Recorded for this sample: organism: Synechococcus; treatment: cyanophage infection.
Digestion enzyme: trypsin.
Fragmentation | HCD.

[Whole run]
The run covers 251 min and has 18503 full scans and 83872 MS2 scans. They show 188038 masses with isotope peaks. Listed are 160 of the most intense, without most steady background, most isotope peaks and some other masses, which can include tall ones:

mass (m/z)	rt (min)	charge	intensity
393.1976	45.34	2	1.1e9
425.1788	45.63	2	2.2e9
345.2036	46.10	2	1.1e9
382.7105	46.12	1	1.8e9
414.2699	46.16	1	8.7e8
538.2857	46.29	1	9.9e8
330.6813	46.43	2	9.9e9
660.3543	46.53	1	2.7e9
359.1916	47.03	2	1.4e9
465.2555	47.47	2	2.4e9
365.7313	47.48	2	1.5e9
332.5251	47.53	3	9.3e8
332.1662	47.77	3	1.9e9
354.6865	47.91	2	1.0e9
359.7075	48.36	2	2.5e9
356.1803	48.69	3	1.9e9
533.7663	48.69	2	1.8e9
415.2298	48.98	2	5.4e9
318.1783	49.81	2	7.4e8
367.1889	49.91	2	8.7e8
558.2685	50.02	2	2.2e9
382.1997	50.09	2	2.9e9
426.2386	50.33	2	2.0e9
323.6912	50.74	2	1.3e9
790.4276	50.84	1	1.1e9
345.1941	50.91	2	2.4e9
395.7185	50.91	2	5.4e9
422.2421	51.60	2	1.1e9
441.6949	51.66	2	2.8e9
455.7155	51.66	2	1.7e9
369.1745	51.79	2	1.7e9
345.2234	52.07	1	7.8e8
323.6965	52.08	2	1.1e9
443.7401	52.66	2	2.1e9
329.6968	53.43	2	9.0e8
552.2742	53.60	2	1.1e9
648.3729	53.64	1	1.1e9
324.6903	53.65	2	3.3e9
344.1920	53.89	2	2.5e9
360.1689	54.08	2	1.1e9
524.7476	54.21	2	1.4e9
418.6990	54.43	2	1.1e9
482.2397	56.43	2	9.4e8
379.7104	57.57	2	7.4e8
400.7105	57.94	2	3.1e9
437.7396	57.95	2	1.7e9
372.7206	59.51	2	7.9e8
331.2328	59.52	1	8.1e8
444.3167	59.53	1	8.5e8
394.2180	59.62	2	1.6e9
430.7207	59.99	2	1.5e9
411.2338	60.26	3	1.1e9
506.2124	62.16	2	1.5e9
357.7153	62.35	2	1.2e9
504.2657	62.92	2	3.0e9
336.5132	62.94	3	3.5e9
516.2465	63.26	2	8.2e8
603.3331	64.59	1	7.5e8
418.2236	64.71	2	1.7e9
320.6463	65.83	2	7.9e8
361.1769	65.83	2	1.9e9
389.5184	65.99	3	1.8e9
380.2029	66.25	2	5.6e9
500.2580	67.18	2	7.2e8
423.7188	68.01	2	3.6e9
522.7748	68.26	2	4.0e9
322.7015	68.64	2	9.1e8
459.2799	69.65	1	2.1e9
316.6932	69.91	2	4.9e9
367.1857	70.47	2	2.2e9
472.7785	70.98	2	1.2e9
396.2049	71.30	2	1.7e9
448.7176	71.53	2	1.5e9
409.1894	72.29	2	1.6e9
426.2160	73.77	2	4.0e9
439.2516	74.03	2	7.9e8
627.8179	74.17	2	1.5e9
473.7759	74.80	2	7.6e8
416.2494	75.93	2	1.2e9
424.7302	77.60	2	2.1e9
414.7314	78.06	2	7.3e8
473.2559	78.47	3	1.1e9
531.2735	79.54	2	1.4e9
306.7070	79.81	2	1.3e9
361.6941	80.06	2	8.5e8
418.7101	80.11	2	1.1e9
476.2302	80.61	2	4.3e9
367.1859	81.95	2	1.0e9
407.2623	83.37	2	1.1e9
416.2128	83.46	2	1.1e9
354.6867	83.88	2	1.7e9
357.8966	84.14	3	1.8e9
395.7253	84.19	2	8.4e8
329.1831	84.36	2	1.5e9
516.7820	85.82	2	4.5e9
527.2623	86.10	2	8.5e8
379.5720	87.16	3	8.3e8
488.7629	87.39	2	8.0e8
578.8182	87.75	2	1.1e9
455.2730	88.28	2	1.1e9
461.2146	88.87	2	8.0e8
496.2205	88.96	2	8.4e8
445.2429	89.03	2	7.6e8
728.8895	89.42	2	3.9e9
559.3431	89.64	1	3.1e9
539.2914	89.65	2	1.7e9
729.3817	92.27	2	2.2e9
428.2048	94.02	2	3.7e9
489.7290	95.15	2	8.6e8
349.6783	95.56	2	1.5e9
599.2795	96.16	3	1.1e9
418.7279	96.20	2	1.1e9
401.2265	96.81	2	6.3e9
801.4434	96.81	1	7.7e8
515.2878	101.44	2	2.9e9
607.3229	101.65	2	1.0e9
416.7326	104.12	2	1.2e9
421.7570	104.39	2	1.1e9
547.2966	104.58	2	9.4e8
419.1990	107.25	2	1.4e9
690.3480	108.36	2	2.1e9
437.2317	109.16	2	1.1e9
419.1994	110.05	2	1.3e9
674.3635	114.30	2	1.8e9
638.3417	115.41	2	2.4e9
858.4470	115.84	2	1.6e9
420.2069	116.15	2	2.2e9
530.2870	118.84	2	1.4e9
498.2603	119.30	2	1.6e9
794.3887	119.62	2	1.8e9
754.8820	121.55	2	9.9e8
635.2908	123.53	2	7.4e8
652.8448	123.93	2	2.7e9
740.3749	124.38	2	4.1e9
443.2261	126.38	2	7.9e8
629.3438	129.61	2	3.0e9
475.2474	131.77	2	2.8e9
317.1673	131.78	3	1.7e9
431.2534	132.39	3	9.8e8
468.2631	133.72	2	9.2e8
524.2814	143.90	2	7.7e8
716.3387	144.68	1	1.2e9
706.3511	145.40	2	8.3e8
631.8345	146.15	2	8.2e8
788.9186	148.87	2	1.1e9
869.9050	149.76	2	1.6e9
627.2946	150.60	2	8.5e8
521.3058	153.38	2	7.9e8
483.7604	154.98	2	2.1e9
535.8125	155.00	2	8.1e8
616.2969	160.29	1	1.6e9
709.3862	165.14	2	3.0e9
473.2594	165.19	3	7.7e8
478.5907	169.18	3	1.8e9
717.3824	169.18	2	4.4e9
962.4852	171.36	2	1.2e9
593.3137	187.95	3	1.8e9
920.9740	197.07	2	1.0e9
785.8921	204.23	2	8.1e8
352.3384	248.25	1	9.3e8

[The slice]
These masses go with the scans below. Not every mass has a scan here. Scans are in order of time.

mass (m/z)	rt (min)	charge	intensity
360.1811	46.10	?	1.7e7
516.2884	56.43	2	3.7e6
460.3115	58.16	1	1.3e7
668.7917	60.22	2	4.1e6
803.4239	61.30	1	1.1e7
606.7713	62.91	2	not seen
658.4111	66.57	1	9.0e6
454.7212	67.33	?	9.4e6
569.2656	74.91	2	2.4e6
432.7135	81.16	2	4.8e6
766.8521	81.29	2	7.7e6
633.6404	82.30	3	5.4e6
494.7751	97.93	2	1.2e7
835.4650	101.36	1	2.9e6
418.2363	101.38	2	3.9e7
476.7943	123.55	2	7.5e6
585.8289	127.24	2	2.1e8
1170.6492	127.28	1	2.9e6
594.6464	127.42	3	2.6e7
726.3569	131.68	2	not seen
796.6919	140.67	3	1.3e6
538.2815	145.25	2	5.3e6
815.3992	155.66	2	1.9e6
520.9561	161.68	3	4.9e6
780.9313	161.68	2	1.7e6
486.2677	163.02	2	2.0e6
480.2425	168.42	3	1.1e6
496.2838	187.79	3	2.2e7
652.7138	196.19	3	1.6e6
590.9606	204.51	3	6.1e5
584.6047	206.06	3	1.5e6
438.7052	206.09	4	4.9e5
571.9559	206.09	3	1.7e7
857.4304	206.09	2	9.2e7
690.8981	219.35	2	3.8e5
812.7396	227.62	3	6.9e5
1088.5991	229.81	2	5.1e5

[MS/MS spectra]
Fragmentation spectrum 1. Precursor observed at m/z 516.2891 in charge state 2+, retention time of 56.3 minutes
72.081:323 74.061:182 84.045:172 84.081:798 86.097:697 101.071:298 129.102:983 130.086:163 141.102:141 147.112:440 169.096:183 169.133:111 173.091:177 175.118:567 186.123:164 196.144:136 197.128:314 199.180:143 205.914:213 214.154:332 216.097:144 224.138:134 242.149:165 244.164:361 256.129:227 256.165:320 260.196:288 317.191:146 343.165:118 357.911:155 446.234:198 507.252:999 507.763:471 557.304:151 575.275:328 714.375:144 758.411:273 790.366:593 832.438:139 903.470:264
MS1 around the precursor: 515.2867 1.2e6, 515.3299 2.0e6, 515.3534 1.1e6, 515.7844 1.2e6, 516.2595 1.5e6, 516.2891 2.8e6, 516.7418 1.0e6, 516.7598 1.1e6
Peak annotations:
| m/z | ion |
|---|---|
| 147.11 | y1 +K |
| 216.10 | b2 +QS |
| 557.30 | b5 +DLI |
| 129.10 | y1-H2O |
| 130.09 | y1-NH3 |
| 101.07 | a1 |
| 84.05 | E-H2O immonium |
| 84.08 | K-NH3 immonium |
| 86.10 | L/I immonium |
Assignment: QSDLIKEAK
Estimated probability: 25%
Other possibilities: TAGKDLIADK 10%
The evidence is split between these peptides.

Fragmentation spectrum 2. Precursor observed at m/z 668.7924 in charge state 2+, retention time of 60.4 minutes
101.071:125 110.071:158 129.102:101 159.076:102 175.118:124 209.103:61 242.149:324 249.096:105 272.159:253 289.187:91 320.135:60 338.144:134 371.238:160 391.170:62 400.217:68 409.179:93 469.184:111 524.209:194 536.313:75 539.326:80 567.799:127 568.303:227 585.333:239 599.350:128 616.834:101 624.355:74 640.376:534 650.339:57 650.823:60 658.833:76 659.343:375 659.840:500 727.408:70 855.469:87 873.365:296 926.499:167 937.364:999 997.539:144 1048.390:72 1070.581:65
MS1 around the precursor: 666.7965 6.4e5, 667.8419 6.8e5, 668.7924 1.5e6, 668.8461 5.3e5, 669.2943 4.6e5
Peak annotations:
| m/z | ion |
|---|---|
| 175.12 | y1 +R |
| 937.36 | y9 |
| 469.18 | y9^2 |
| 159.08 | b2 +SA |
| 272.16 | b3 +I |
| 400.22 | b4 +Q |
| 873.37 | y9-CH4SO |
| 1048.39 | y10-NH3 |
| 524.21 | y10-H2O^2 |
| 101.07 | Q immonium |
Assignment: SAIQPSDSDM[+15.9949]GGR
Estimated probability: 60%

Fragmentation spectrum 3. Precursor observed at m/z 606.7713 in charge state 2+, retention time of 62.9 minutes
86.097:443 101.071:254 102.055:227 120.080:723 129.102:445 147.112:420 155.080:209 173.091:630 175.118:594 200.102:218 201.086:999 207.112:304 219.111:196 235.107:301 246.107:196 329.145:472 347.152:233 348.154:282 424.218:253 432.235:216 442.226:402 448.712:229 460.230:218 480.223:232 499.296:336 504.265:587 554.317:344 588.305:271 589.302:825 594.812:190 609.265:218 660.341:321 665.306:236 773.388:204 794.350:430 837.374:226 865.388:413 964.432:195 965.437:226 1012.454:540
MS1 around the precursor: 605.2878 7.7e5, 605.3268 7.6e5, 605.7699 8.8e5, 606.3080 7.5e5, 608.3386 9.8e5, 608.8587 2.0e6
Peak annotations:
| m/z | ion |
|---|---|
| 147.11 | y1 +K |
| 665.31 | y6 |
| 794.35 | y7 +E |
| 865.39 | y8 +A |
| 1012.45 | y9 +F |
| 201.09 | b2 +AE |
| 348.15 | b3 +F |
| 129.10 | y1-H2O |
| 173.09 | a2 |
| 329.15 | int AEQ |
| 101.07 | Q immonium |
| 102.06 | E immonium |
| 120.08 | F immonium |
Assignment: AEFAEQSSESK
Estimated probability: 99%

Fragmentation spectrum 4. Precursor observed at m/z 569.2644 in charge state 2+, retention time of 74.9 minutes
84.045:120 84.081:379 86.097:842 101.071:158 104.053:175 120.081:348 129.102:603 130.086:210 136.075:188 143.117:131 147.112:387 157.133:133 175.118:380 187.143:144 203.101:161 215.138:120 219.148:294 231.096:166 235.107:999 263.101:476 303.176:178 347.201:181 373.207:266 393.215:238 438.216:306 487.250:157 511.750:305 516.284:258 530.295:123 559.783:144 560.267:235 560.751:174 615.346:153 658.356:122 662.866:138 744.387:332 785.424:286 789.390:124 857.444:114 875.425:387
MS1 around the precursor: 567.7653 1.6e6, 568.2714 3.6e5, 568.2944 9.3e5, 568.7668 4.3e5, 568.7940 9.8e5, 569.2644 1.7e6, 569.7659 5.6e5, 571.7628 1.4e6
Peak annotations:
| m/z | ion |
|---|---|
| 147.11 | y1 +K |
| 373.21 | y3 +PE |
| 487.25 | y4 +N |
| 615.35 | y5 +K |
| 744.39 | y6 +E |
| 875.43 | y7 +M |
| 438.22 | y7^2 |
| 511.75 | y8^2 +F |
| 263.10 | b2 +DF |
| 129.10 | y1-H2O |
| 130.09 | y1-NH3 |
| 235.11 | a2 |
| 560.75 | prec-NH3^2 |
| 84.05 | E-H2O immonium |
| 84.08 | K-NH3 immonium |
| 104.05 | M immonium |
| 120.08 | F immonium |
Assignment: DFMEKNPEK
Estimated probability: 99%

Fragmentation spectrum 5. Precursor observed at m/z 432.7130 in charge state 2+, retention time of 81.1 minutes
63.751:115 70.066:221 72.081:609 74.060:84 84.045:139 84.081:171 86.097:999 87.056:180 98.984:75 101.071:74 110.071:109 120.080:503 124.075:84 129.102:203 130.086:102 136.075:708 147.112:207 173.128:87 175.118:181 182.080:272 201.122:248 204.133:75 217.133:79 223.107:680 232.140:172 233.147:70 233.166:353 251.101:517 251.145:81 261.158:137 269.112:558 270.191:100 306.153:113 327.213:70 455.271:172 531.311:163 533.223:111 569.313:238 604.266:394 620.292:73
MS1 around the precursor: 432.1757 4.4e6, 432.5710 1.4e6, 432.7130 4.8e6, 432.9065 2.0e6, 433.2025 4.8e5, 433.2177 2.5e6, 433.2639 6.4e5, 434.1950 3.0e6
Peak annotations:
| m/z | ion |
|---|---|
| 175.12 | y1 +R |
| 232.14 | y2 +G |
| 604.27 | y6 |
| 261.16 | b2 +LF |
| 233.17 | a2 |
| 86.10 | L/I immonium |
| 120.08 | F immonium |
Assignment: LFAADDGR
Estimated probability: 99%

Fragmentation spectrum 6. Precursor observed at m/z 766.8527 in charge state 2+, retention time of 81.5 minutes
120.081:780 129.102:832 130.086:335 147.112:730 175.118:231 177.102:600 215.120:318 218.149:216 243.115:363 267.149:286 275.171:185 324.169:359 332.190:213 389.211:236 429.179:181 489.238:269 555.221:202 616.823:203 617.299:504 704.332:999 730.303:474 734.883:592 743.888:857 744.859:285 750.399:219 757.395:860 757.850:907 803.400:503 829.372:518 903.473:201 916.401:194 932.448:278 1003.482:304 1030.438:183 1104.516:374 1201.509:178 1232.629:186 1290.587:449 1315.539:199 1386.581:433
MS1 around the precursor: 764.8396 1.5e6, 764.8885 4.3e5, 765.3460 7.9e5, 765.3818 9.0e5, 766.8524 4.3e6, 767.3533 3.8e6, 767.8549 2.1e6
Peak annotations: no assignments
Assignment: unassigned

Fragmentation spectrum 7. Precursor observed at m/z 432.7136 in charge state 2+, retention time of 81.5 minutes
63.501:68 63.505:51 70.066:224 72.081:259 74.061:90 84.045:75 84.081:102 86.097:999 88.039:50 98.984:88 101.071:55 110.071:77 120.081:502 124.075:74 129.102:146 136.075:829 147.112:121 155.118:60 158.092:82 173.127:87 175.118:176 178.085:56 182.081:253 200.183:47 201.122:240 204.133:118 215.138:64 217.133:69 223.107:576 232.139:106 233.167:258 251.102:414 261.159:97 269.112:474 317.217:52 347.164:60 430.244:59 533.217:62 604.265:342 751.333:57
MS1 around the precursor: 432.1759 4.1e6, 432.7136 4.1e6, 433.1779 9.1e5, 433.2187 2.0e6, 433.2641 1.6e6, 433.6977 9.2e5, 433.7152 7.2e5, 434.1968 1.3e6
The same precursor as scan 5 and at about the same time. The peaks in common include that scan's b2, y1, y2 and y6.
Peak annotations:
| m/z | ion |
|---|---|
| 175.12 | y1 +R |
| 232.14 | y2 +G |
| 347.16 | y3 +D |
| 604.27 | y6 +AAD |
| 751.33 | y7 +F |
| 261.16 | b2 +LF |
| 158.09 | y1-NH3 |
| 233.17 | a2 |
| 86.10 | L/I immonium |
| 88.04 | D immonium |
| 120.08 | F immonium |
Assignment: LFAADDGR
Estimated probability: 98%

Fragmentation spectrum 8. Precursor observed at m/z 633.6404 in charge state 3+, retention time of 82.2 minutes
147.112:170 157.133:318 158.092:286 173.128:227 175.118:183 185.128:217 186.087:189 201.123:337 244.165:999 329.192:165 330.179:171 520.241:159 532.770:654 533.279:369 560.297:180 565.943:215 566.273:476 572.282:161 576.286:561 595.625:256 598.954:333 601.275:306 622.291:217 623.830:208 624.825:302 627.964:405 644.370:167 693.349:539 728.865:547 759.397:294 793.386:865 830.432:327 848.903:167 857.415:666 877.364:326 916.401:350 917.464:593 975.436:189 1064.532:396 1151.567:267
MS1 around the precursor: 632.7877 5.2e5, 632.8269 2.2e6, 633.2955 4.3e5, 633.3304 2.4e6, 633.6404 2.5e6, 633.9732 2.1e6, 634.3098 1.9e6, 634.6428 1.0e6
Peak annotations:
| m/z | ion |
|---|---|
| 175.12 | y1 +R |
| 560.30 | y10^2 |
| 693.35 | y12^2 +HE |
| 728.87 | y13^2 +A |
| 793.39 | y14^2 +E |
| 857.42 | y15^2 +Q |
| 595.63 | y16^3 +A |
| 186.09 | b2 +NA |
| 917.46 | y8-H2O |
| 848.90 | y15-NH3^2 |
| 158.09 | a2 |
| 627.96 | prec-NH3^3 |
Assignment: NAQEAHEAIRPSGESFR
Estimated probability: 90%

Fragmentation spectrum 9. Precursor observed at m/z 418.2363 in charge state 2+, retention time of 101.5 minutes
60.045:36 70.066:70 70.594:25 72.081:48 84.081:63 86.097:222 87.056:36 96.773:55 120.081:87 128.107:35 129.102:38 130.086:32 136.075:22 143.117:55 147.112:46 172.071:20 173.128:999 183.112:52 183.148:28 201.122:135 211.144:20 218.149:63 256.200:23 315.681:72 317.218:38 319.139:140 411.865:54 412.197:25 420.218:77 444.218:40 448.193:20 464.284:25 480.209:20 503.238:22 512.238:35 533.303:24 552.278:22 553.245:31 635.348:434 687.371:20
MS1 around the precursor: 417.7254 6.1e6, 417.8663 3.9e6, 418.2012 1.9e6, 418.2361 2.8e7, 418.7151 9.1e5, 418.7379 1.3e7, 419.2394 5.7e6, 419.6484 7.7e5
Peak annotations:
| m/z | ion |
|---|---|
| 147.11 | y1 +K |
| 218.15 | y2 +A |
| 317.22 | y3 +V |
| 464.28 | y4 +F |
| 635.35 | y6 +GN |
| 201.12 | b2 +SI |
| 129.10 | y1-H2O |
| 130.09 | y1-NH3 |
| 183.11 | b2-H2O |
| 60.05 | a1 |
| 173.13 | a2 |
| 172.07 | int GN |
| 319.14 | int GNF |
| 72.08 | V immonium |
| 84.08 | K-NH3 immonium |
| 86.10 | L/I immonium |
| 87.06 | N immonium |
| 120.08 | F immonium |
Assignment: SIGNFVAK
Estimated probability: 99%

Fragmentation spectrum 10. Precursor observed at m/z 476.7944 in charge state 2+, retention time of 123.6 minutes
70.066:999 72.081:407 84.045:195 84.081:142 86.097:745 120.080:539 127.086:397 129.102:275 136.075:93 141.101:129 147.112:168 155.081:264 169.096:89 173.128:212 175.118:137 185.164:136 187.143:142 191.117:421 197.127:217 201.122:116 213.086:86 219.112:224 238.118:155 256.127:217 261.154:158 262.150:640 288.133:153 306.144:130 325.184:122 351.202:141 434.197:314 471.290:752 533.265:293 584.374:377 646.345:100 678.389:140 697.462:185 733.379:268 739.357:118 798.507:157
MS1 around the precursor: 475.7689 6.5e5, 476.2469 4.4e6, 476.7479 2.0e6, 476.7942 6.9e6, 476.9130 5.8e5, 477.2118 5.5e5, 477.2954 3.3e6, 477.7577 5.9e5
Peak annotations:
| m/z | ion |
|---|---|
| 147.11 | y1 +K |
| 584.37 | y5 |
| 129.10 | y1-H2O |
| 351.20 | b4-H2O |
| 325.18 | int PVQ |
| 70.07 | P immonium |
| 72.08 | V immonium |
| 84.05 | Q-NH3 immonium |
| 84.08 | K-NH3 immonium |
| 86.10 | L/I immonium |
Assignment: TPLGPVQIK
Estimated probability: 20%
Other possibilities: TPGLPVQIK 10%
Two adjacent residues could be the other way round.

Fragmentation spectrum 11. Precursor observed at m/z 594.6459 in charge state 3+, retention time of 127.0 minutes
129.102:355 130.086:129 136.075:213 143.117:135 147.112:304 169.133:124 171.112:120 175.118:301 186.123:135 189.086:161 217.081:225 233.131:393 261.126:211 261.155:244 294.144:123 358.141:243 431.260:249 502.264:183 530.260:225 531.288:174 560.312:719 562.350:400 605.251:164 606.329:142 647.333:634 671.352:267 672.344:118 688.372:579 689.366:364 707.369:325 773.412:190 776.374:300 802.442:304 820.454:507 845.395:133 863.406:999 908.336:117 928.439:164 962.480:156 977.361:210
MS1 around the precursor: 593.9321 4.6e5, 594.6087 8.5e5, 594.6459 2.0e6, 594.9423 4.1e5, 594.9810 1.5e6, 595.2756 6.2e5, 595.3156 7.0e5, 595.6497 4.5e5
Peak annotations:
| m/z | ion |
|---|---|
| 147.11 | y1 +K |
| 261.16 | y2 +N |
| 431.26 | y4 +GL |
| 647.33 | y6 +SE |
| 776.37 | y7 +E |
| 863.41 | y8 +S |
| 962.48 | y9 +V |
| 707.37 | b6 |
| 820.45 | b7 +L |
| 129.10 | y1-H2O |
| 130.09 | y1-NH3 |
| 845.40 | y8-H2O |
| 689.37 | b6-H2O |
| 802.44 | b7-H2O |
| 143.12 | int GL-CO |
| 171.11 | int GL |
| 189.09 | int SE-CO |
| 217.08 | int SE |
| 136.08 | Y immonium |
Assignment: [+57.0215]-ASYKVTLVSESEGLNK
Estimated probability: 50%
Other possibilities: ASYK[+57.0215]VTLVSESEGLNK 20%
The site of the modification is ambiguous.

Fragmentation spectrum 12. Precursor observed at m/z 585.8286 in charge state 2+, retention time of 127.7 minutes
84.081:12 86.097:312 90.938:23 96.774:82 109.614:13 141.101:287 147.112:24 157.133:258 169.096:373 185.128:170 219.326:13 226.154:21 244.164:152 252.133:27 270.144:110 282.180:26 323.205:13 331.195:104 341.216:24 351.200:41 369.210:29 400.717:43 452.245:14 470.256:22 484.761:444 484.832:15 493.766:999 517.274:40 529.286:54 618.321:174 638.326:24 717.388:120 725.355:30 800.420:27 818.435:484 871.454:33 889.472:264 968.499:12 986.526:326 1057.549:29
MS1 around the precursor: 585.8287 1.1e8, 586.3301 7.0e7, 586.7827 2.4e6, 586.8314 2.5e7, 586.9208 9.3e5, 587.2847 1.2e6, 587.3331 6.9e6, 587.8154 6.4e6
Peak annotations:
| m/z | ion |
|---|---|
| 147.11 | y1 +K |
| 244.16 | y2 +P |
| 331.20 | y3 +S |
| 517.27 | y4 +W |
| 618.32 | y5 +T |
| 717.39 | y6 +V |
| 818.44 | y7 +T |
| 889.47 | y8 +A |
| 986.53 | y9 +P |
| 493.77 | y9^2 |
| 529.29 | y10^2 +A |
| 185.13 | b2 +IA |
| 282.18 | b3 +P |
| 226.15 | y2-H2O |
| 800.42 | y7-H2O |
| 400.72 | y7-H2O^2 |
| 871.45 | y8-H2O |
| 484.76 | y9-H2O^2 |
| 157.13 | a2 |
| 141.10 | int AP-CO |
| 169.10 | int AP |
| 252.13 | int PAT-H2O |
| 270.14 | int PAT |
| 369.21 | int PATV |
| 470.26 | int PATVT |
| 84.08 | K-NH3 immonium |
| 86.10 | L/I immonium |
Assignment: IAPATVTWSPK
Estimated probability: 99%

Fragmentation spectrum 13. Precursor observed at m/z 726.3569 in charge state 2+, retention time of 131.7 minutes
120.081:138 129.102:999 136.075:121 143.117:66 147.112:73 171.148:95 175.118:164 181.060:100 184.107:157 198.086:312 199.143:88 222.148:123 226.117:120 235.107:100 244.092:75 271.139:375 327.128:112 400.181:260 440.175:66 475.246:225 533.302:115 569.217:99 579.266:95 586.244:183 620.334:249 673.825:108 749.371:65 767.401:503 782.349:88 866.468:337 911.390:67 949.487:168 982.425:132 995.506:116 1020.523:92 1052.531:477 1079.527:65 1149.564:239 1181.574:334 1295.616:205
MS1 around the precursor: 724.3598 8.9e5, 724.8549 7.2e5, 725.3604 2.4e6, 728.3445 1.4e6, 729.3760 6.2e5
Peak annotations:
| m/z | ion |
|---|---|
| 175.12 | y1 +R |
| 533.30 | y5 |
| 620.33 | y6 +S |
| 767.40 | y7 +F |
| 866.47 | y8 +V |
| 995.51 | y9 +E |
| 1052.53 | y10 +G |
| 1181.57 | y11 +E |
| 1295.62 | y12 +N |
| 271.14 | b2 +[+57.0215]-VN |
| 400.18 | b3 +E |
| 586.24 | b5 +GE |
| 440.18 | b4-NH3 |
| 569.22 | b5-NH3 |
| 129.10 | a1 |
| 235.11 | int FS |
| 244.09 | int NE |
| 120.08 | F immonium |
Assignment: [+57.0215]-VNEGEVFSGSITR
Estimated probability: 85%

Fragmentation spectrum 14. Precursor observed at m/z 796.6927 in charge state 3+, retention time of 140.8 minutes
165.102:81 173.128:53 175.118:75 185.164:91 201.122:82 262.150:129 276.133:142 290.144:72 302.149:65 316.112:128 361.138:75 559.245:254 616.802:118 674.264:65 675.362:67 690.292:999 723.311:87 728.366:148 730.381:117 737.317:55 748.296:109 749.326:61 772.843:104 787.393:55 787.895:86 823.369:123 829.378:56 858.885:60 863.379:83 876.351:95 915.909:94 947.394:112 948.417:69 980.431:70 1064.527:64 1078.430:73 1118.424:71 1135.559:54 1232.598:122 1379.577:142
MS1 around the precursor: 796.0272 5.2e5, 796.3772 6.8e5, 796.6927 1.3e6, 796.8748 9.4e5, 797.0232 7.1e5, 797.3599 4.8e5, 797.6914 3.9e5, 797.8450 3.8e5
Peak annotations:
| m/z | ion |
|---|---|
| 175.12 | y1 +R |
| 863.38 | y7 |
| 723.31 | y13^2 |
| 772.84 | y14^2 +V |
| 823.37 | y15^2 +T |
| 858.89 | y16^2 +A |
| 915.91 | y17^2 +N |
| 980.43 | y18^2 +E |
| 316.11 | b3 +AED |
Assignment: AEDLENATVADATSHPNWSM[+15.9949]GR
Estimated probability: 90%

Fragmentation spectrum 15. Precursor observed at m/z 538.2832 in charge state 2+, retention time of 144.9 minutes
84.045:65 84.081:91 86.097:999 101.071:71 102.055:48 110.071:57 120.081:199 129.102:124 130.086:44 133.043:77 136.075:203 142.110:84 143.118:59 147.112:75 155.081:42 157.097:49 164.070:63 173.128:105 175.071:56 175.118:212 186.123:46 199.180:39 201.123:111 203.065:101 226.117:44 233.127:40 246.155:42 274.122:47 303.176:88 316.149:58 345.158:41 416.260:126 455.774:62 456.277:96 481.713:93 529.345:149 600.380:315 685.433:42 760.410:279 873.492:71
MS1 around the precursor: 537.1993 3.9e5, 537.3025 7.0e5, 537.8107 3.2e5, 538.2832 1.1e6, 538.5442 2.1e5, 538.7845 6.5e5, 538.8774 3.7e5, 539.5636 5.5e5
Peak annotations:
| m/z | ion |
|---|---|
| 175.12 | y1 +R |
| 303.18 | y2 +Q |
| 416.26 | y3 +I |
| 529.35 | y4 +L |
| 600.38 | y5 +A |
| 760.41 | y6 +C[+57.0215] |
| 873.49 | y7 +L |
| 203.07 | b2 +SD |
| 316.15 | b3 +L |
| 175.07 | a2 |
| 274.12 | int LC[+57.0215] |
| 345.16 | int LC[+57.0215]A |
| 84.05 | Q-NH3 immonium |
| 86.10 | L/I immonium |
| 101.07 | Q immonium |
| 133.04 | C(cam) immonium |
Assignment: SDLC[+57.0215]ALIQR
Estimated probability: 99%

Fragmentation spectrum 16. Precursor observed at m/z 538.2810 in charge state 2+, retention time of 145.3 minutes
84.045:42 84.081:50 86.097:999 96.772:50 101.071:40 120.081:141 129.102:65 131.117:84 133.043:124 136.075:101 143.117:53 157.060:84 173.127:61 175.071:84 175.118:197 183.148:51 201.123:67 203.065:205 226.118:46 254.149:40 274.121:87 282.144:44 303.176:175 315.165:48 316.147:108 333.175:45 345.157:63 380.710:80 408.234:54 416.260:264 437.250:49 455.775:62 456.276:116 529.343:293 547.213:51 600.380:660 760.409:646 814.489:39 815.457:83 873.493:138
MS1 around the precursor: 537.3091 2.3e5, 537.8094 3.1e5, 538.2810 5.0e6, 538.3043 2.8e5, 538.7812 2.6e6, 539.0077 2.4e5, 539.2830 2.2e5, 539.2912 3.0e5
The same precursor as scan 15 and at about the same time. Shared peaks include that scan's b3, y1, y2, y3, y4, y5, y6 and y7.
Peak annotations:
| m/z | ion |
|---|---|
| 175.12 | y1 +R |
| 303.18 | y2 +Q |
| 416.26 | y3 +I |
| 529.34 | y4 +L |
| 600.38 | y5 +A |
| 760.41 | y6 +C[+57.0215] |
| 380.71 | y6^2 |
| 873.49 | y7 +L |
| 437.25 | y7^2 |
| 203.07 | b2 +SD |
| 316.15 | b3 +L |
| 547.21 | b5 +C[+57.0215]A |
| 175.07 | a2 |
| 274.12 | int LC[+57.0215] |
| 345.16 | int LC[+57.0215]A |
| 84.05 | Q-NH3 immonium |
| 86.10 | L/I immonium |
| 101.07 | Q immonium |
| 133.04 | C(cam) immonium |
Assignment: SDLC[+57.0215]ALIQR
Estimated probability: 99%

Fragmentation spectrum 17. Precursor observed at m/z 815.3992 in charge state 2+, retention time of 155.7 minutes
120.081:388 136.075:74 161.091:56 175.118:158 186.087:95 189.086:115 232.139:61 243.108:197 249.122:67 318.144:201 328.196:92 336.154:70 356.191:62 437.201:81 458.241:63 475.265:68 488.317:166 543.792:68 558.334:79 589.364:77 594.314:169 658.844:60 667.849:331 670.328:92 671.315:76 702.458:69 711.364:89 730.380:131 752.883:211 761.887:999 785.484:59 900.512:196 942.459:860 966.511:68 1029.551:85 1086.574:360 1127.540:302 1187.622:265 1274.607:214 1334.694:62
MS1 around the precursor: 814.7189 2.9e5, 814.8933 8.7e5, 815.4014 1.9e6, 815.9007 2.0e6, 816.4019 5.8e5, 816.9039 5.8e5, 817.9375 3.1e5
Peak annotations:
| m/z | ion |
|---|---|
| 175.12 | y1 +R |
| 232.14 | y2 +G |
| 558.33 | y5 +VNL |
| 730.38 | y7 +GD |
| 942.46 | y9 +PD |
| 1127.54 | y11 +GQ |
| 1274.61 | y12 +F |
| 186.09 | b2 +GQ |
| 243.11 | b3 +G |
| 356.19 | b4 +L |
| 328.20 | y3-NH3 |
| 670.33 | b7-H2O |
| 671.32 | b7-NH3 |
| 120.08 | F immonium |
Assignment: GQGLFGQPDGDVNLGR
Estimated probability: 99%

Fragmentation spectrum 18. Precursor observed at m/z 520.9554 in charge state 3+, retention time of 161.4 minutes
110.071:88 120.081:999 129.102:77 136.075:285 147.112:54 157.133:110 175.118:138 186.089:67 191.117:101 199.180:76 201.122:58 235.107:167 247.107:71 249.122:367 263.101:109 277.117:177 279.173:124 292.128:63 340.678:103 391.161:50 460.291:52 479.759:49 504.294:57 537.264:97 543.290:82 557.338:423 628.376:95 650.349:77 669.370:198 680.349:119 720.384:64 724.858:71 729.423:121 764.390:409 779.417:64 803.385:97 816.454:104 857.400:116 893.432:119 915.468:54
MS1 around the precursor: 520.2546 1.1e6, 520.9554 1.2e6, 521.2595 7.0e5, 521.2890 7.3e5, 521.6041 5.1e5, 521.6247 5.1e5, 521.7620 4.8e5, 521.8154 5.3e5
Peak annotations:
| m/z | ion |
|---|---|
| 175.12 | y1 +R |
| 460.29 | y4 +TAI |
| 557.34 | y5 +P |
| 279.17 | y5^2 |
| 628.38 | y6 +A |
| 729.42 | y7 +T |
| 669.37 | b6 |
| 504.29 | b5-H2O |
| 915.47 | b8-H2O |
| 110.07 | H immonium |
| 120.08 | F immonium |
| 136.08 | Y immonium |
Assignment: HGITIFYTAPTAIR
Estimated probability: 90%

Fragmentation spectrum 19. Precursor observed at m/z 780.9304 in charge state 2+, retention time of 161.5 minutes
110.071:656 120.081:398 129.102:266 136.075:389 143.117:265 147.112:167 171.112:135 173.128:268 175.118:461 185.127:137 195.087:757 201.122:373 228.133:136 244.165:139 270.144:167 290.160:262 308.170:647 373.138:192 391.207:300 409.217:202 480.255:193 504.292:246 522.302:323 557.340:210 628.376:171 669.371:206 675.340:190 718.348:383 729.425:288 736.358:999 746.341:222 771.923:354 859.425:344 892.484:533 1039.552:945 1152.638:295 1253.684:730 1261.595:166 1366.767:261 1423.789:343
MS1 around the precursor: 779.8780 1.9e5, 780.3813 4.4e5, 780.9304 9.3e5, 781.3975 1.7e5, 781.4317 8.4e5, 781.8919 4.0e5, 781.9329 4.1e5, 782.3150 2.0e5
Same neutral mass as scan 18, in a different charge state and at about the same time. The peaks in common include scan 18's b6, y1, y5, y6 and y7.
Peak annotations:
| m/z | ion |
|---|---|
| 175.12 | y1 +R |
| 557.34 | y5 |
| 628.38 | y6 +A |
| 729.43 | y7 +T |
| 892.48 | y8 +Y |
| 1039.55 | y9 +F |
| 1152.64 | y10 +I |
| 1253.68 | y11 +T |
| 1366.77 | y12 +I |
| 1423.79 | y13 +G |
| 195.09 | b2 +HG |
| 308.17 | b3 +I |
| 409.22 | b4 +T |
| 522.30 | b5 +I |
| 669.37 | b6 +F |
| 290.16 | b3-H2O |
| 391.21 | b4-H2O |
| 504.29 | b5-H2O |
| 771.92 | prec-H2O^2 |
| 143.12 | int GI-CO |
| 171.11 | int GI |
| 185.13 | int AI |
| 270.14 | int TAP |
| 110.07 | H immonium |
| 120.08 | F immonium |
| 136.08 | Y immonium |
Assignment: HGITIFYTAPTAIR
Estimated probability: 99%

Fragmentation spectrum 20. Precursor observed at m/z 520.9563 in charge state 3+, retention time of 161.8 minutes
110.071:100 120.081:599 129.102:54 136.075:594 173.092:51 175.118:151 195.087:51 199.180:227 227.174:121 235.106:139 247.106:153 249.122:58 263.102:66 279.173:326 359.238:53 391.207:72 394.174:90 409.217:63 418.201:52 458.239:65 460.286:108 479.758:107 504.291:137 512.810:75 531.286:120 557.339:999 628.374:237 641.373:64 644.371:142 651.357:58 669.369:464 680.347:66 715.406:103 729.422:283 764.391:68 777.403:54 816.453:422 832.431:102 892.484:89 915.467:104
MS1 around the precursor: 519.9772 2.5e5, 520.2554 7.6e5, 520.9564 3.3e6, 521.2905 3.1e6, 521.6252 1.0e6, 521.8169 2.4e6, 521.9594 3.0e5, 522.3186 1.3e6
The same neutral mass as scan 19, in a different charge state and at about the same time. Shared peaks include scan 19's b2, b4, b6, y1, y5, y6, y7 and y8.
Peak annotations:
| m/z | ion |
|---|---|
| 175.12 | y1 +R |
| 359.24 | y3 +AI |
| 460.29 | y4 +T |
| 557.34 | y5 +P |
| 279.17 | y5^2 |
| 628.37 | y6 +A |
| 729.42 | y7 +T |
| 892.48 | y8 +Y |
| 195.09 | b2 +HG |
| 409.22 | b4 +IT |
| 669.37 | b6 +IF |
| 832.43 | b7 +Y |
| 391.21 | b4-H2O |
| 504.29 | b5-H2O |
| 651.36 | b6-H2O |
| 915.47 | b8-H2O |
| 458.24 | b8-H2O^2 |
| 641.37 | a6 |
| 173.09 | int TA |
| 110.07 | H immonium |
| 120.08 | F immonium |
| 136.08 | Y immonium |
Assignment: HGITIFYTAPTAIR
Estimated probability: 99%

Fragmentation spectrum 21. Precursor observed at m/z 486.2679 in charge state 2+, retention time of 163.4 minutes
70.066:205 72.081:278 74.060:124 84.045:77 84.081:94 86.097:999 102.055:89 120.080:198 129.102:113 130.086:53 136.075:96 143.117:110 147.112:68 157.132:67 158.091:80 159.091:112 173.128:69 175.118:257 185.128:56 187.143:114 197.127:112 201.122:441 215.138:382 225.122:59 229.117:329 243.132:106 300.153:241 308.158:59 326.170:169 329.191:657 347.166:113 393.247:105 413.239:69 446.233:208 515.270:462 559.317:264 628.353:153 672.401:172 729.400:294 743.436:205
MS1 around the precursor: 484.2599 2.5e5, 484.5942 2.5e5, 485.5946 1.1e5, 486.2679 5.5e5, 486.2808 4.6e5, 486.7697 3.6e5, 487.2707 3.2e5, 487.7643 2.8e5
Peak annotations:
| m/z | ion |
|---|---|
| 175.12 | y1 +R |
| 329.19 | y3 +PG |
| 515.27 | y4 +W |
| 628.35 | y5 +L |
| 729.40 | y6 +T |
| 243.13 | b2 +EL |
| 158.09 | y1-NH3 |
| 225.12 | b2-H2O |
| 326.17 | b3-H2O |
| 102.06 | a1 |
| 215.14 | a2 |
| 70.07 | P immonium |
| 74.06 | T immonium |
| 84.05 | E-H2O immonium |
| 86.10 | L/I immonium |
| 159.09 | W immonium |
Assignment: ELTLWPGR
Estimated probability: 99%

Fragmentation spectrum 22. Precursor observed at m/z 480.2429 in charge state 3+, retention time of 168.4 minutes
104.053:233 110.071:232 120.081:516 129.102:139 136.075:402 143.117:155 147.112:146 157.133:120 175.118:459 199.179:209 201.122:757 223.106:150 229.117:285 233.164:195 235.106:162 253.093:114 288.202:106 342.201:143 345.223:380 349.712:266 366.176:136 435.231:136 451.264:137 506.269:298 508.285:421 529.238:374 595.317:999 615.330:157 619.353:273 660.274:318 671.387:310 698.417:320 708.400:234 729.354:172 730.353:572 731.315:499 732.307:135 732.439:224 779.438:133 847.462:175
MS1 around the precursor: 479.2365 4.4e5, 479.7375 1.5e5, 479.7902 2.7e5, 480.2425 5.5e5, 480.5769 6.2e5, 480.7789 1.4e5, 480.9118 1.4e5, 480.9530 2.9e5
Peak annotations:
| m/z | ion |
|---|---|
| 175.12 | y1 +R |
| 345.22 | y3 +AV |
| 508.29 | y4 +Y |
| 595.32 | y5 +S |
| 708.40 | y6 +L |
| 779.44 | y7 +A |
| 253.09 | b2 +HD |
| 366.18 | b3 +L |
| 529.24 | b4 +Y |
| 660.27 | b5 +M |
| 731.32 | b6 +A |
| 201.12 | int LS |
| 229.12 | int DL |
| 235.11 | int YA |
| 104.05 | M immonium |
| 110.07 | H immonium |
| 136.08 | Y immonium |
Assignment: HDLYMALSYAVR
Estimated probability: 99%

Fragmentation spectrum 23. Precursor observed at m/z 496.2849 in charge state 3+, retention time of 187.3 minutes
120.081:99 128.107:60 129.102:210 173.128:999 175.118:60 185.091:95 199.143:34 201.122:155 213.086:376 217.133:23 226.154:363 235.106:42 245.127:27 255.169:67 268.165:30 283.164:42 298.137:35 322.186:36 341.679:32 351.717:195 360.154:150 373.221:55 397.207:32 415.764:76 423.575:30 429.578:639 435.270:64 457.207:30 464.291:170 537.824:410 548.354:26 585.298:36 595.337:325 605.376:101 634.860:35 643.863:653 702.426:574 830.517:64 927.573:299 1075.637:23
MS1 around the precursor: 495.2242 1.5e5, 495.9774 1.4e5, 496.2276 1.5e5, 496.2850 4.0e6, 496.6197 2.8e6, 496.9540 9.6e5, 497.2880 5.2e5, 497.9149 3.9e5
Peak annotations:
| m/z | ion |
|---|---|
| 175.12 | y1 +R |
| 322.19 | y2 +F |
| 435.27 | y3 +L |
| 548.35 | y4 +I |
| 605.38 | y5 +G |
| 702.43 | y6 +P |
| 351.72 | y6^2 |
| 830.52 | y7 +K |
| 415.76 | y7^2 |
| 927.57 | y8 +P |
| 464.29 | y8^2 |
| 537.82 | y9^2 +F |
| 595.34 | y10^2 +D |
| 643.86 | y11^2 +P |
| 429.58 | y11^3 |
| 201.12 | b2 +SI |
| 634.86 | y11-H2O^2 |
| 173.13 | a2 |
| 185.09 | int PD-CO |
| 213.09 | int PD |
| 217.13 | int FP-CO |
| 226.15 | int PK |
| 245.13 | int FP |
| 268.17 | int PGI |
| 360.15 | int PDF |
| 373.22 | int FPK |
| 457.21 | int PDFP |
| 585.30 | int PDFPK |
| 120.08 | F immonium |
Assignment: SIPDFPKPGILFR
Estimated probability: 99%

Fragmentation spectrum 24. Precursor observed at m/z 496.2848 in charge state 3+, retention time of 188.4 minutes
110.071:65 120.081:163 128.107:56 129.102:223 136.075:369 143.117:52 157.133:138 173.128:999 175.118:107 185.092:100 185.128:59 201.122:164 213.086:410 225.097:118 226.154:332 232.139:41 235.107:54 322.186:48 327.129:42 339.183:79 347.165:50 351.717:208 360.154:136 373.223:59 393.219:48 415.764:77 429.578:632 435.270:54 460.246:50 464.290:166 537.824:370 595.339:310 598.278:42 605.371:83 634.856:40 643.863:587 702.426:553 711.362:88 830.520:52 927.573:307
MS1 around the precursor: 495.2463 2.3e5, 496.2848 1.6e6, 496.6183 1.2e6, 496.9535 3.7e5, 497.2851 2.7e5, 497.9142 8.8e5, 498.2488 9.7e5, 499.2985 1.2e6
Same precursor as scan 23. Recurring here: scan 23's y7, y7^2, y8, y8^2, y9^2, y10^2, y11^2 and y11^3.
Peak annotations:
| m/z | ion |
|---|---|
| 175.12 | y1 +R |
| 322.19 | y2 +F |
| 435.27 | y3 +L |
| 605.37 | y5 +GI |
| 702.43 | y6 +P |
| 351.72 | y6^2 |
| 830.52 | y7 +K |
| 415.76 | y7^2 |
| 927.57 | y8 +P |
| 464.29 | y8^2 |
| 537.82 | y9^2 +F |
| 595.34 | y10^2 +D |
| 643.86 | y11^2 +P |
| 429.58 | y11^3 |
| 201.12 | b2 +SI |
| 634.86 | y11-H2O^2 |
| 173.13 | a2 |
| 185.09 | int PD-CO |
| 213.09 | int PD |
| 226.15 | int PK |
| 360.15 | int PDF |
| 373.22 | int FPK |
| 120.08 | F immonium |
Assignment: SIPDFPKPGILFR
Estimated probability: 99%

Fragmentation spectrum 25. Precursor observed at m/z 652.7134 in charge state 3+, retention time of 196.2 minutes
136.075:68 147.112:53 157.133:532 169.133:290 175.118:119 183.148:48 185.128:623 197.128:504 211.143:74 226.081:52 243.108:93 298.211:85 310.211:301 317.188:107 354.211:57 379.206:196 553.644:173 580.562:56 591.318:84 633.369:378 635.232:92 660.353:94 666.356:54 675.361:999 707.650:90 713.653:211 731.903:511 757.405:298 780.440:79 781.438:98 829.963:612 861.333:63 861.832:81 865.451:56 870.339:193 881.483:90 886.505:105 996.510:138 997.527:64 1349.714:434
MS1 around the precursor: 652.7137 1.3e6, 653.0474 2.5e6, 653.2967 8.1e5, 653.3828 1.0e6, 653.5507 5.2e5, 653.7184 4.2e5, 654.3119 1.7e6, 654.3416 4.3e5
Peak annotations:
| m/z | ion |
|---|---|
| 175.12 | y1 +R |
| 633.37 | y5 |
| 317.19 | y5^2 |
| 780.44 | y6 +F |
| 881.48 | y7 +T |
| 996.51 | y8 +D |
| 591.32 | y9^2 +K[+57.0215] |
| 1349.71 | y11 +PA |
| 675.36 | y11^2 |
| 731.90 | y12^2 +L |
| 781.44 | y13^2 +V |
| 829.96 | y14^2 +P |
| 553.64 | y14^3 |
| 886.51 | y15^2 +L |
| 185.13 | b2 +AI |
| 298.21 | b3 +L |
| 666.36 | y11-H2O^2 |
| 157.13 | a2 |
| 169.13 | int PV-CO |
| 183.15 | int LP-CO |
| 197.13 | int PV |
| 211.14 | int LP |
| 310.21 | int LPV |
| 354.21 | int PAK[+57.0215] |
| 136.08 | Y immonium |
Assignment: AILPVLPAK[+57.0215]DTFPYVVR
Estimated probability: 90%

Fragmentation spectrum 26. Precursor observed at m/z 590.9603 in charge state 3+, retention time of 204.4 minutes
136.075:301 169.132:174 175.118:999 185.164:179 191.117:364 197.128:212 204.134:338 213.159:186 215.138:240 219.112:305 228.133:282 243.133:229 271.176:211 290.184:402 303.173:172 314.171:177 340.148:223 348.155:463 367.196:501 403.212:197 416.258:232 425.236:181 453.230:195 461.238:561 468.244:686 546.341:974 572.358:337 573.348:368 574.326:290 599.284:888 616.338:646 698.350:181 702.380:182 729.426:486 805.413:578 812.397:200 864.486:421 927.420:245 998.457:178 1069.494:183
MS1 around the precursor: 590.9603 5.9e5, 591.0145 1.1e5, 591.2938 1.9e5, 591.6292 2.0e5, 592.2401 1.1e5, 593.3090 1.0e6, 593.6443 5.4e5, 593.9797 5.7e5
Peak annotations: no assignments
Assignment: not identified

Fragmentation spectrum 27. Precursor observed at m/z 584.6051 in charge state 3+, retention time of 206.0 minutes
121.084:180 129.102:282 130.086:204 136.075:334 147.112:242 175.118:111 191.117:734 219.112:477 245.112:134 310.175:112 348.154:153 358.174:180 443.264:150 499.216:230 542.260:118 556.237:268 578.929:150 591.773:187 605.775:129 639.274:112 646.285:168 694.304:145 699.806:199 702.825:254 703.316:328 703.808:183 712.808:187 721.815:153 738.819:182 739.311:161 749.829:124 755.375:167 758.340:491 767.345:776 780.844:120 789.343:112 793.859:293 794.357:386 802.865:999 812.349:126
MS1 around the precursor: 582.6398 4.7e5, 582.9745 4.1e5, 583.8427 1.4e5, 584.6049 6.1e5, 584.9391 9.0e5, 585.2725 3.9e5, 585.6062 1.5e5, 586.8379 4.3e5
Peak annotations:
| m/z | ion |
|---|---|
| 147.11 | y1 +K |
| 310.18 | y2 +Y |
| 542.26 | y4 +MT |
| 755.38 | y6 +NV |
| 646.29 | y11^2 |
| 702.83 | y12^2 +L |
| 767.35 | y13^2 +E |
| 802.87 | y14^2 +A |
| 219.11 | b2 +FA |
| 348.15 | b3 +E |
| 129.10 | y1-H2O |
| 130.09 | y1-NH3 |
| 694.30 | y12-NH3^2 |
| 758.34 | y13-H2O^2 |
| 793.86 | y14-H2O^2 |
| 794.36 | y14-NH3^2 |
| 191.12 | a2 |
| 578.93 | prec-NH3^3 |
| 136.08 | Y immonium |
Assignment: FAELIQAADNVMTYK and a potassium ion in place of a proton (+37.956 Da), position not fixed by the fragments
Estimated probability: 90%

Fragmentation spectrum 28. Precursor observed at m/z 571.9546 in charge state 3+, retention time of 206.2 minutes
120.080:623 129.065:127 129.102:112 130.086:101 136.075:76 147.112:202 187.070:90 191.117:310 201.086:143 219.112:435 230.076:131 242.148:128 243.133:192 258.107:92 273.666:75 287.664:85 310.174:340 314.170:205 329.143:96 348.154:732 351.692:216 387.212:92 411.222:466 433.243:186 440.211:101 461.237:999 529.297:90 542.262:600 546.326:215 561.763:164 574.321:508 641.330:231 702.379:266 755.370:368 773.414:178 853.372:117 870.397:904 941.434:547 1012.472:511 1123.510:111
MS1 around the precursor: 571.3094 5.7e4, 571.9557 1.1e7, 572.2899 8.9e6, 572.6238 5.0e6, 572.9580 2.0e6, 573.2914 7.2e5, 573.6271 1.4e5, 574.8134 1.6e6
Compared with scan 27, this peptide measures about 37.95 Da lighter. The peaks in common include that scan's b2, b3, y1, y2, y4 and y6.
Peak annotations:
| m/z | ion |
|---|---|
| 147.11 | y1 +K |
| 310.17 | y2 +Y |
| 411.22 | y3 +T |
| 542.26 | y4 +M |
| 641.33 | y5 +V |
| 755.37 | y6 +N |
| 870.40 | y7 +D |
| 941.43 | y8 +A |
| 1012.47 | y9 +A |
| 219.11 | b2 +FA |
| 348.15 | b3 +E |
| 461.24 | b4 +L |
| 574.32 | b5 +I |
| 702.38 | b6 +Q |
| 773.41 | b7 +A |
| 129.10 | y1-H2O |
| 130.09 | y1-NH3 |
| 853.37 | y7-NH3 |
| 1123.51 | y10-NH3 |
| 561.76 | y10-H2O^2 |
| 191.12 | a2 |
| 433.24 | a4 |
| 546.33 | a5 |
| 187.07 | int AD |
| 201.09 | int AE |
| 230.08 | int DN |
| 242.15 | int IQ |
| 243.13 | int EL |
| 258.11 | int AAD |
| 314.17 | int AEL |
| 329.14 | int DNV |
| 120.08 | F immonium |
| 136.08 | Y immonium |
Assignment: FAELIQAADNVMTYK
Estimated probability: 99%

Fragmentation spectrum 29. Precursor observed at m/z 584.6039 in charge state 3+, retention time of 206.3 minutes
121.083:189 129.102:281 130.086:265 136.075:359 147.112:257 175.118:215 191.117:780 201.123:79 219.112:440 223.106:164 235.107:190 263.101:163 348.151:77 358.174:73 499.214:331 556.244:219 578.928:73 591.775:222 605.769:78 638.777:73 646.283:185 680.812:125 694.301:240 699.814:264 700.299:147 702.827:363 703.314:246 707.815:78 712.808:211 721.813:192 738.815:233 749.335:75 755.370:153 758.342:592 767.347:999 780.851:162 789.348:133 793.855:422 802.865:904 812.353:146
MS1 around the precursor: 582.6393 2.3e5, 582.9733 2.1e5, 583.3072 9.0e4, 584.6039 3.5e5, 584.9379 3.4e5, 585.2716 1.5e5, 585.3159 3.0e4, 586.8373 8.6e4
Peak annotations:
| m/z | ion |
|---|---|
| 147.11 | y1 +K |
| 755.37 | y6 |
| 646.28 | y11^2 |
| 702.83 | y12^2 +L |
| 767.35 | y13^2 +E |
| 802.87 | y14^2 +A |
| 219.11 | b2 +FA |
| 348.15 | b3 +E |
| 129.10 | y1-H2O |
| 130.09 | y1-NH3 |
| 758.34 | y13-H2O^2 |
| 793.86 | y14-H2O^2 |
| 191.12 | a2 |
| 578.93 | prec-NH3^3 |
| 136.08 | Y immonium |
Assignment: FAELIQAADNVMTYK with a calcium ion in place of two protons (+37.947 Da); the site is not settled
Estimated probability: 40%

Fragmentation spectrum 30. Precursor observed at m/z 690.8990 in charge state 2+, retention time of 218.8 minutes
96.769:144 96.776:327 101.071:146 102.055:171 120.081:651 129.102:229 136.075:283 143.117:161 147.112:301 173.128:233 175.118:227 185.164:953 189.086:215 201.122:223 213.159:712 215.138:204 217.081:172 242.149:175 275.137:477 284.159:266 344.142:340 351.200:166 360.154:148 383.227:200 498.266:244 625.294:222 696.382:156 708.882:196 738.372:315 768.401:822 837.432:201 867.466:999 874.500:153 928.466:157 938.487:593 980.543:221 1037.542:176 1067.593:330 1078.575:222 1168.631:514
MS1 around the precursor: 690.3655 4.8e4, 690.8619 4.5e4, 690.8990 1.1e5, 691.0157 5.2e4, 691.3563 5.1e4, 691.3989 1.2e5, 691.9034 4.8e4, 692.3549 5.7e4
Peak annotations:
| m/z | ion |
|---|---|
| 147.11 | y1 +K |
| 351.20 | y3 +GF |
| 498.27 | y4 +F |
| 768.40 | y7 +GNV |
| 867.47 | y8 +V |
| 980.54 | y9 +L |
| 1067.59 | y10 +S |
| 1168.63 | y11 +T |
| 213.16 | b2 +VL |
| 129.10 | y1-H2O |
| 383.23 | b4-H2O |
| 185.16 | a2 |
| 173.13 | int SL-CO |
| 189.09 | int TS |
| 201.12 | int SL |
| 215.14 | int LT |
| 120.08 | F immonium |
Assignment: VLTSLVGNVFGFK
Estimated probability: 99%

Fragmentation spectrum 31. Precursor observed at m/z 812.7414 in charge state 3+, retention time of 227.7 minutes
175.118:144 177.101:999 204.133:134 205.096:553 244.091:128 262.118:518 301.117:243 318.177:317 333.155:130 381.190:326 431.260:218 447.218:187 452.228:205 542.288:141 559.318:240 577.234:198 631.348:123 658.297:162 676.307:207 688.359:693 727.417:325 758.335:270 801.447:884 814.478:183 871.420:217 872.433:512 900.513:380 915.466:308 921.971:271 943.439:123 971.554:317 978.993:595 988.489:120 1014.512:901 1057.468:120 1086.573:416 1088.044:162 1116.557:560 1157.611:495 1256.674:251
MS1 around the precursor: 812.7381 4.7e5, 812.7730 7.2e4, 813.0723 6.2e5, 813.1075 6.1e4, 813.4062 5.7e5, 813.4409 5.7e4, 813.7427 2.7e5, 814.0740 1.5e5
Peak annotations:
| m/z | ion |
|---|---|
| 204.13 | y2 +GK |
| 318.18 | y3 +N |
| 431.26 | y4 +L |
| 559.32 | y5 +Q |
| 688.36 | y6 +E |
| 801.45 | y7 +I |
| 900.51 | y8 +V |
| 971.55 | y9 +A |
| 1086.57 | y10 +D |
| 1157.61 | y11 +A |
| 1256.67 | y12 +V |
| 872.43 | y16^2 |
| 921.97 | y17^2 +V |
| 978.99 | y18^2 +N |
| 1014.51 | y19^2 +A |
| 1088.04 | y20^2 +F |
| 1116.56 | y21^2 +G |
| 205.10 | b2 +GF |
| 262.12 | b3 +G |
| 542.29 | y5-NH3 |
| 577.23 | b6-NH3 |
| 676.31 | b7-NH3 |
| 177.10 | a2 |
| 333.16 | int FAN |
Assignment: GFGFANVDDEKVADAVIEQLNGK
Estimated probability: 99%

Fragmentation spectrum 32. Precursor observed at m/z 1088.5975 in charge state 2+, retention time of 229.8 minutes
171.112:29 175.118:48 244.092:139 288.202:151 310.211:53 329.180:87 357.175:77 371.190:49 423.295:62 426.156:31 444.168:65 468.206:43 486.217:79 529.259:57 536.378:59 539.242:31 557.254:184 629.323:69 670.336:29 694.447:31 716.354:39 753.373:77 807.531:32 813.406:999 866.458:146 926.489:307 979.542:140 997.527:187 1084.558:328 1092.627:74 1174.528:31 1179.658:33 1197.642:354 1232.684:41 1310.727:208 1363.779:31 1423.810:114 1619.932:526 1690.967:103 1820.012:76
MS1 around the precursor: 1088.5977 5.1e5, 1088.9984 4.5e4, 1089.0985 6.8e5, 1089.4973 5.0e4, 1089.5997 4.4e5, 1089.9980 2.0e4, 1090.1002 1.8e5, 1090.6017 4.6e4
Peak annotations:
| m/z | ion |
|---|---|
| 175.12 | y1 +R |
| 288.20 | y2 +L |
| 629.32 | y5 +PED |
| 716.35 | y6 +S |
| 813.41 | y7 +P |
| 926.49 | y8 +L |
| 997.53 | y9 +A |
| 1084.56 | y10 +S |
| 1197.64 | y11 +L |
| 1310.73 | y12 +I |
| 1423.81 | y13 +L |
| 1619.93 | y15 +PV |
| 1690.97 | y16 +A |
| 1820.01 | y17 +E |
| 244.09 | b3 +DAG |
| 357.18 | b4 +I |
| 486.22 | b5 +E |
| 557.25 | b6 +A |
| 753.37 | b8 +PV |
| 866.46 | b9 +L |
| 979.54 | b10 +I |
| 1092.63 | b11 +L |
| 1179.66 | b12 +S |
| 1363.78 | b14 +AL |
| 468.21 | b5-H2O |
| 539.24 | b6-H2O |
| 1232.68 | b13-H2O |
| 329.18 | a4 |
| 529.26 | a6 |
| 171.11 | int GI |
| 310.21 | int PVL |
| 371.19 | int AGIE |
| 423.30 | int PVLI |
| 536.38 | int PVLIL |
Assignment: DAGIEAPVLILSALPSPEDLR
Estimated probability: 99%

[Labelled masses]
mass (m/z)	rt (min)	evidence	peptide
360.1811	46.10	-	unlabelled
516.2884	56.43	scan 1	QSDLIKEAK (only a guess)
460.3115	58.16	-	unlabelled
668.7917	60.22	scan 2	SAIQPSDSDM[+15.9949]GGR (uncertain)
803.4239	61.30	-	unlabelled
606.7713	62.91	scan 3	AEFAEQSSESK
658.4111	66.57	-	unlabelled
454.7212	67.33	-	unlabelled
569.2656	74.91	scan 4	DFMEKNPEK
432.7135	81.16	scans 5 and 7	LFAADDGR
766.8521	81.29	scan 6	unlabelled
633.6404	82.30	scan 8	NAQEAHEAIRPSGESFR
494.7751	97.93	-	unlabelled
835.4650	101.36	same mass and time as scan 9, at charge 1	SIGNFVAK
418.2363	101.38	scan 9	SIGNFVAK
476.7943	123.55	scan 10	TPLGPVQIK (only a guess)
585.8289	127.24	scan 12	IAPATVTWSPK
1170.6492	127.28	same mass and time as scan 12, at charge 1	IAPATVTWSPK
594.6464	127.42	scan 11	[+57.0215]-ASYKVTLVSESEGLNK (uncertain)
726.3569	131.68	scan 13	[+57.0215]-VNEGEVFSGSITR
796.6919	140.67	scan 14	AEDLENATVADATSHPNWSM[+15.9949]GR
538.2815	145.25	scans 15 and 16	SDLC[+57.0215]ALIQR
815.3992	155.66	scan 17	GQGLFGQPDGDVNLGR
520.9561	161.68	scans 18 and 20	HGITIFYTAPTAIR
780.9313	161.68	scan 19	HGITIFYTAPTAIR
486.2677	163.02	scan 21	ELTLWPGR
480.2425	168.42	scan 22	HDLYMALSYAVR
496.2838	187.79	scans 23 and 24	SIPDFPKPGILFR
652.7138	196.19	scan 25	AILPVLPAK[+57.0215]DTFPYVVR
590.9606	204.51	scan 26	unlabelled
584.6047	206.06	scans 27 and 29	FAELIQAADNVMTYK with a potassium ion in place of a proton (+37.956 Da) (unlocalised)
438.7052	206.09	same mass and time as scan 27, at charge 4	FAELIQAADNVMTYK + a potassium ion in place of a proton (+37.956 Da) (site open)
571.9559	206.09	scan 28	FAELIQAADNVMTYK
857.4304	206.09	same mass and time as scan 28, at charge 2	FAELIQAADNVMTYK
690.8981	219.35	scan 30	VLTSLVGNVFGFK
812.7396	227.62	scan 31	GFGFANVDDEKVADAVIEQLNGK
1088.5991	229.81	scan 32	DAGIEAPVLILSALPSPEDLR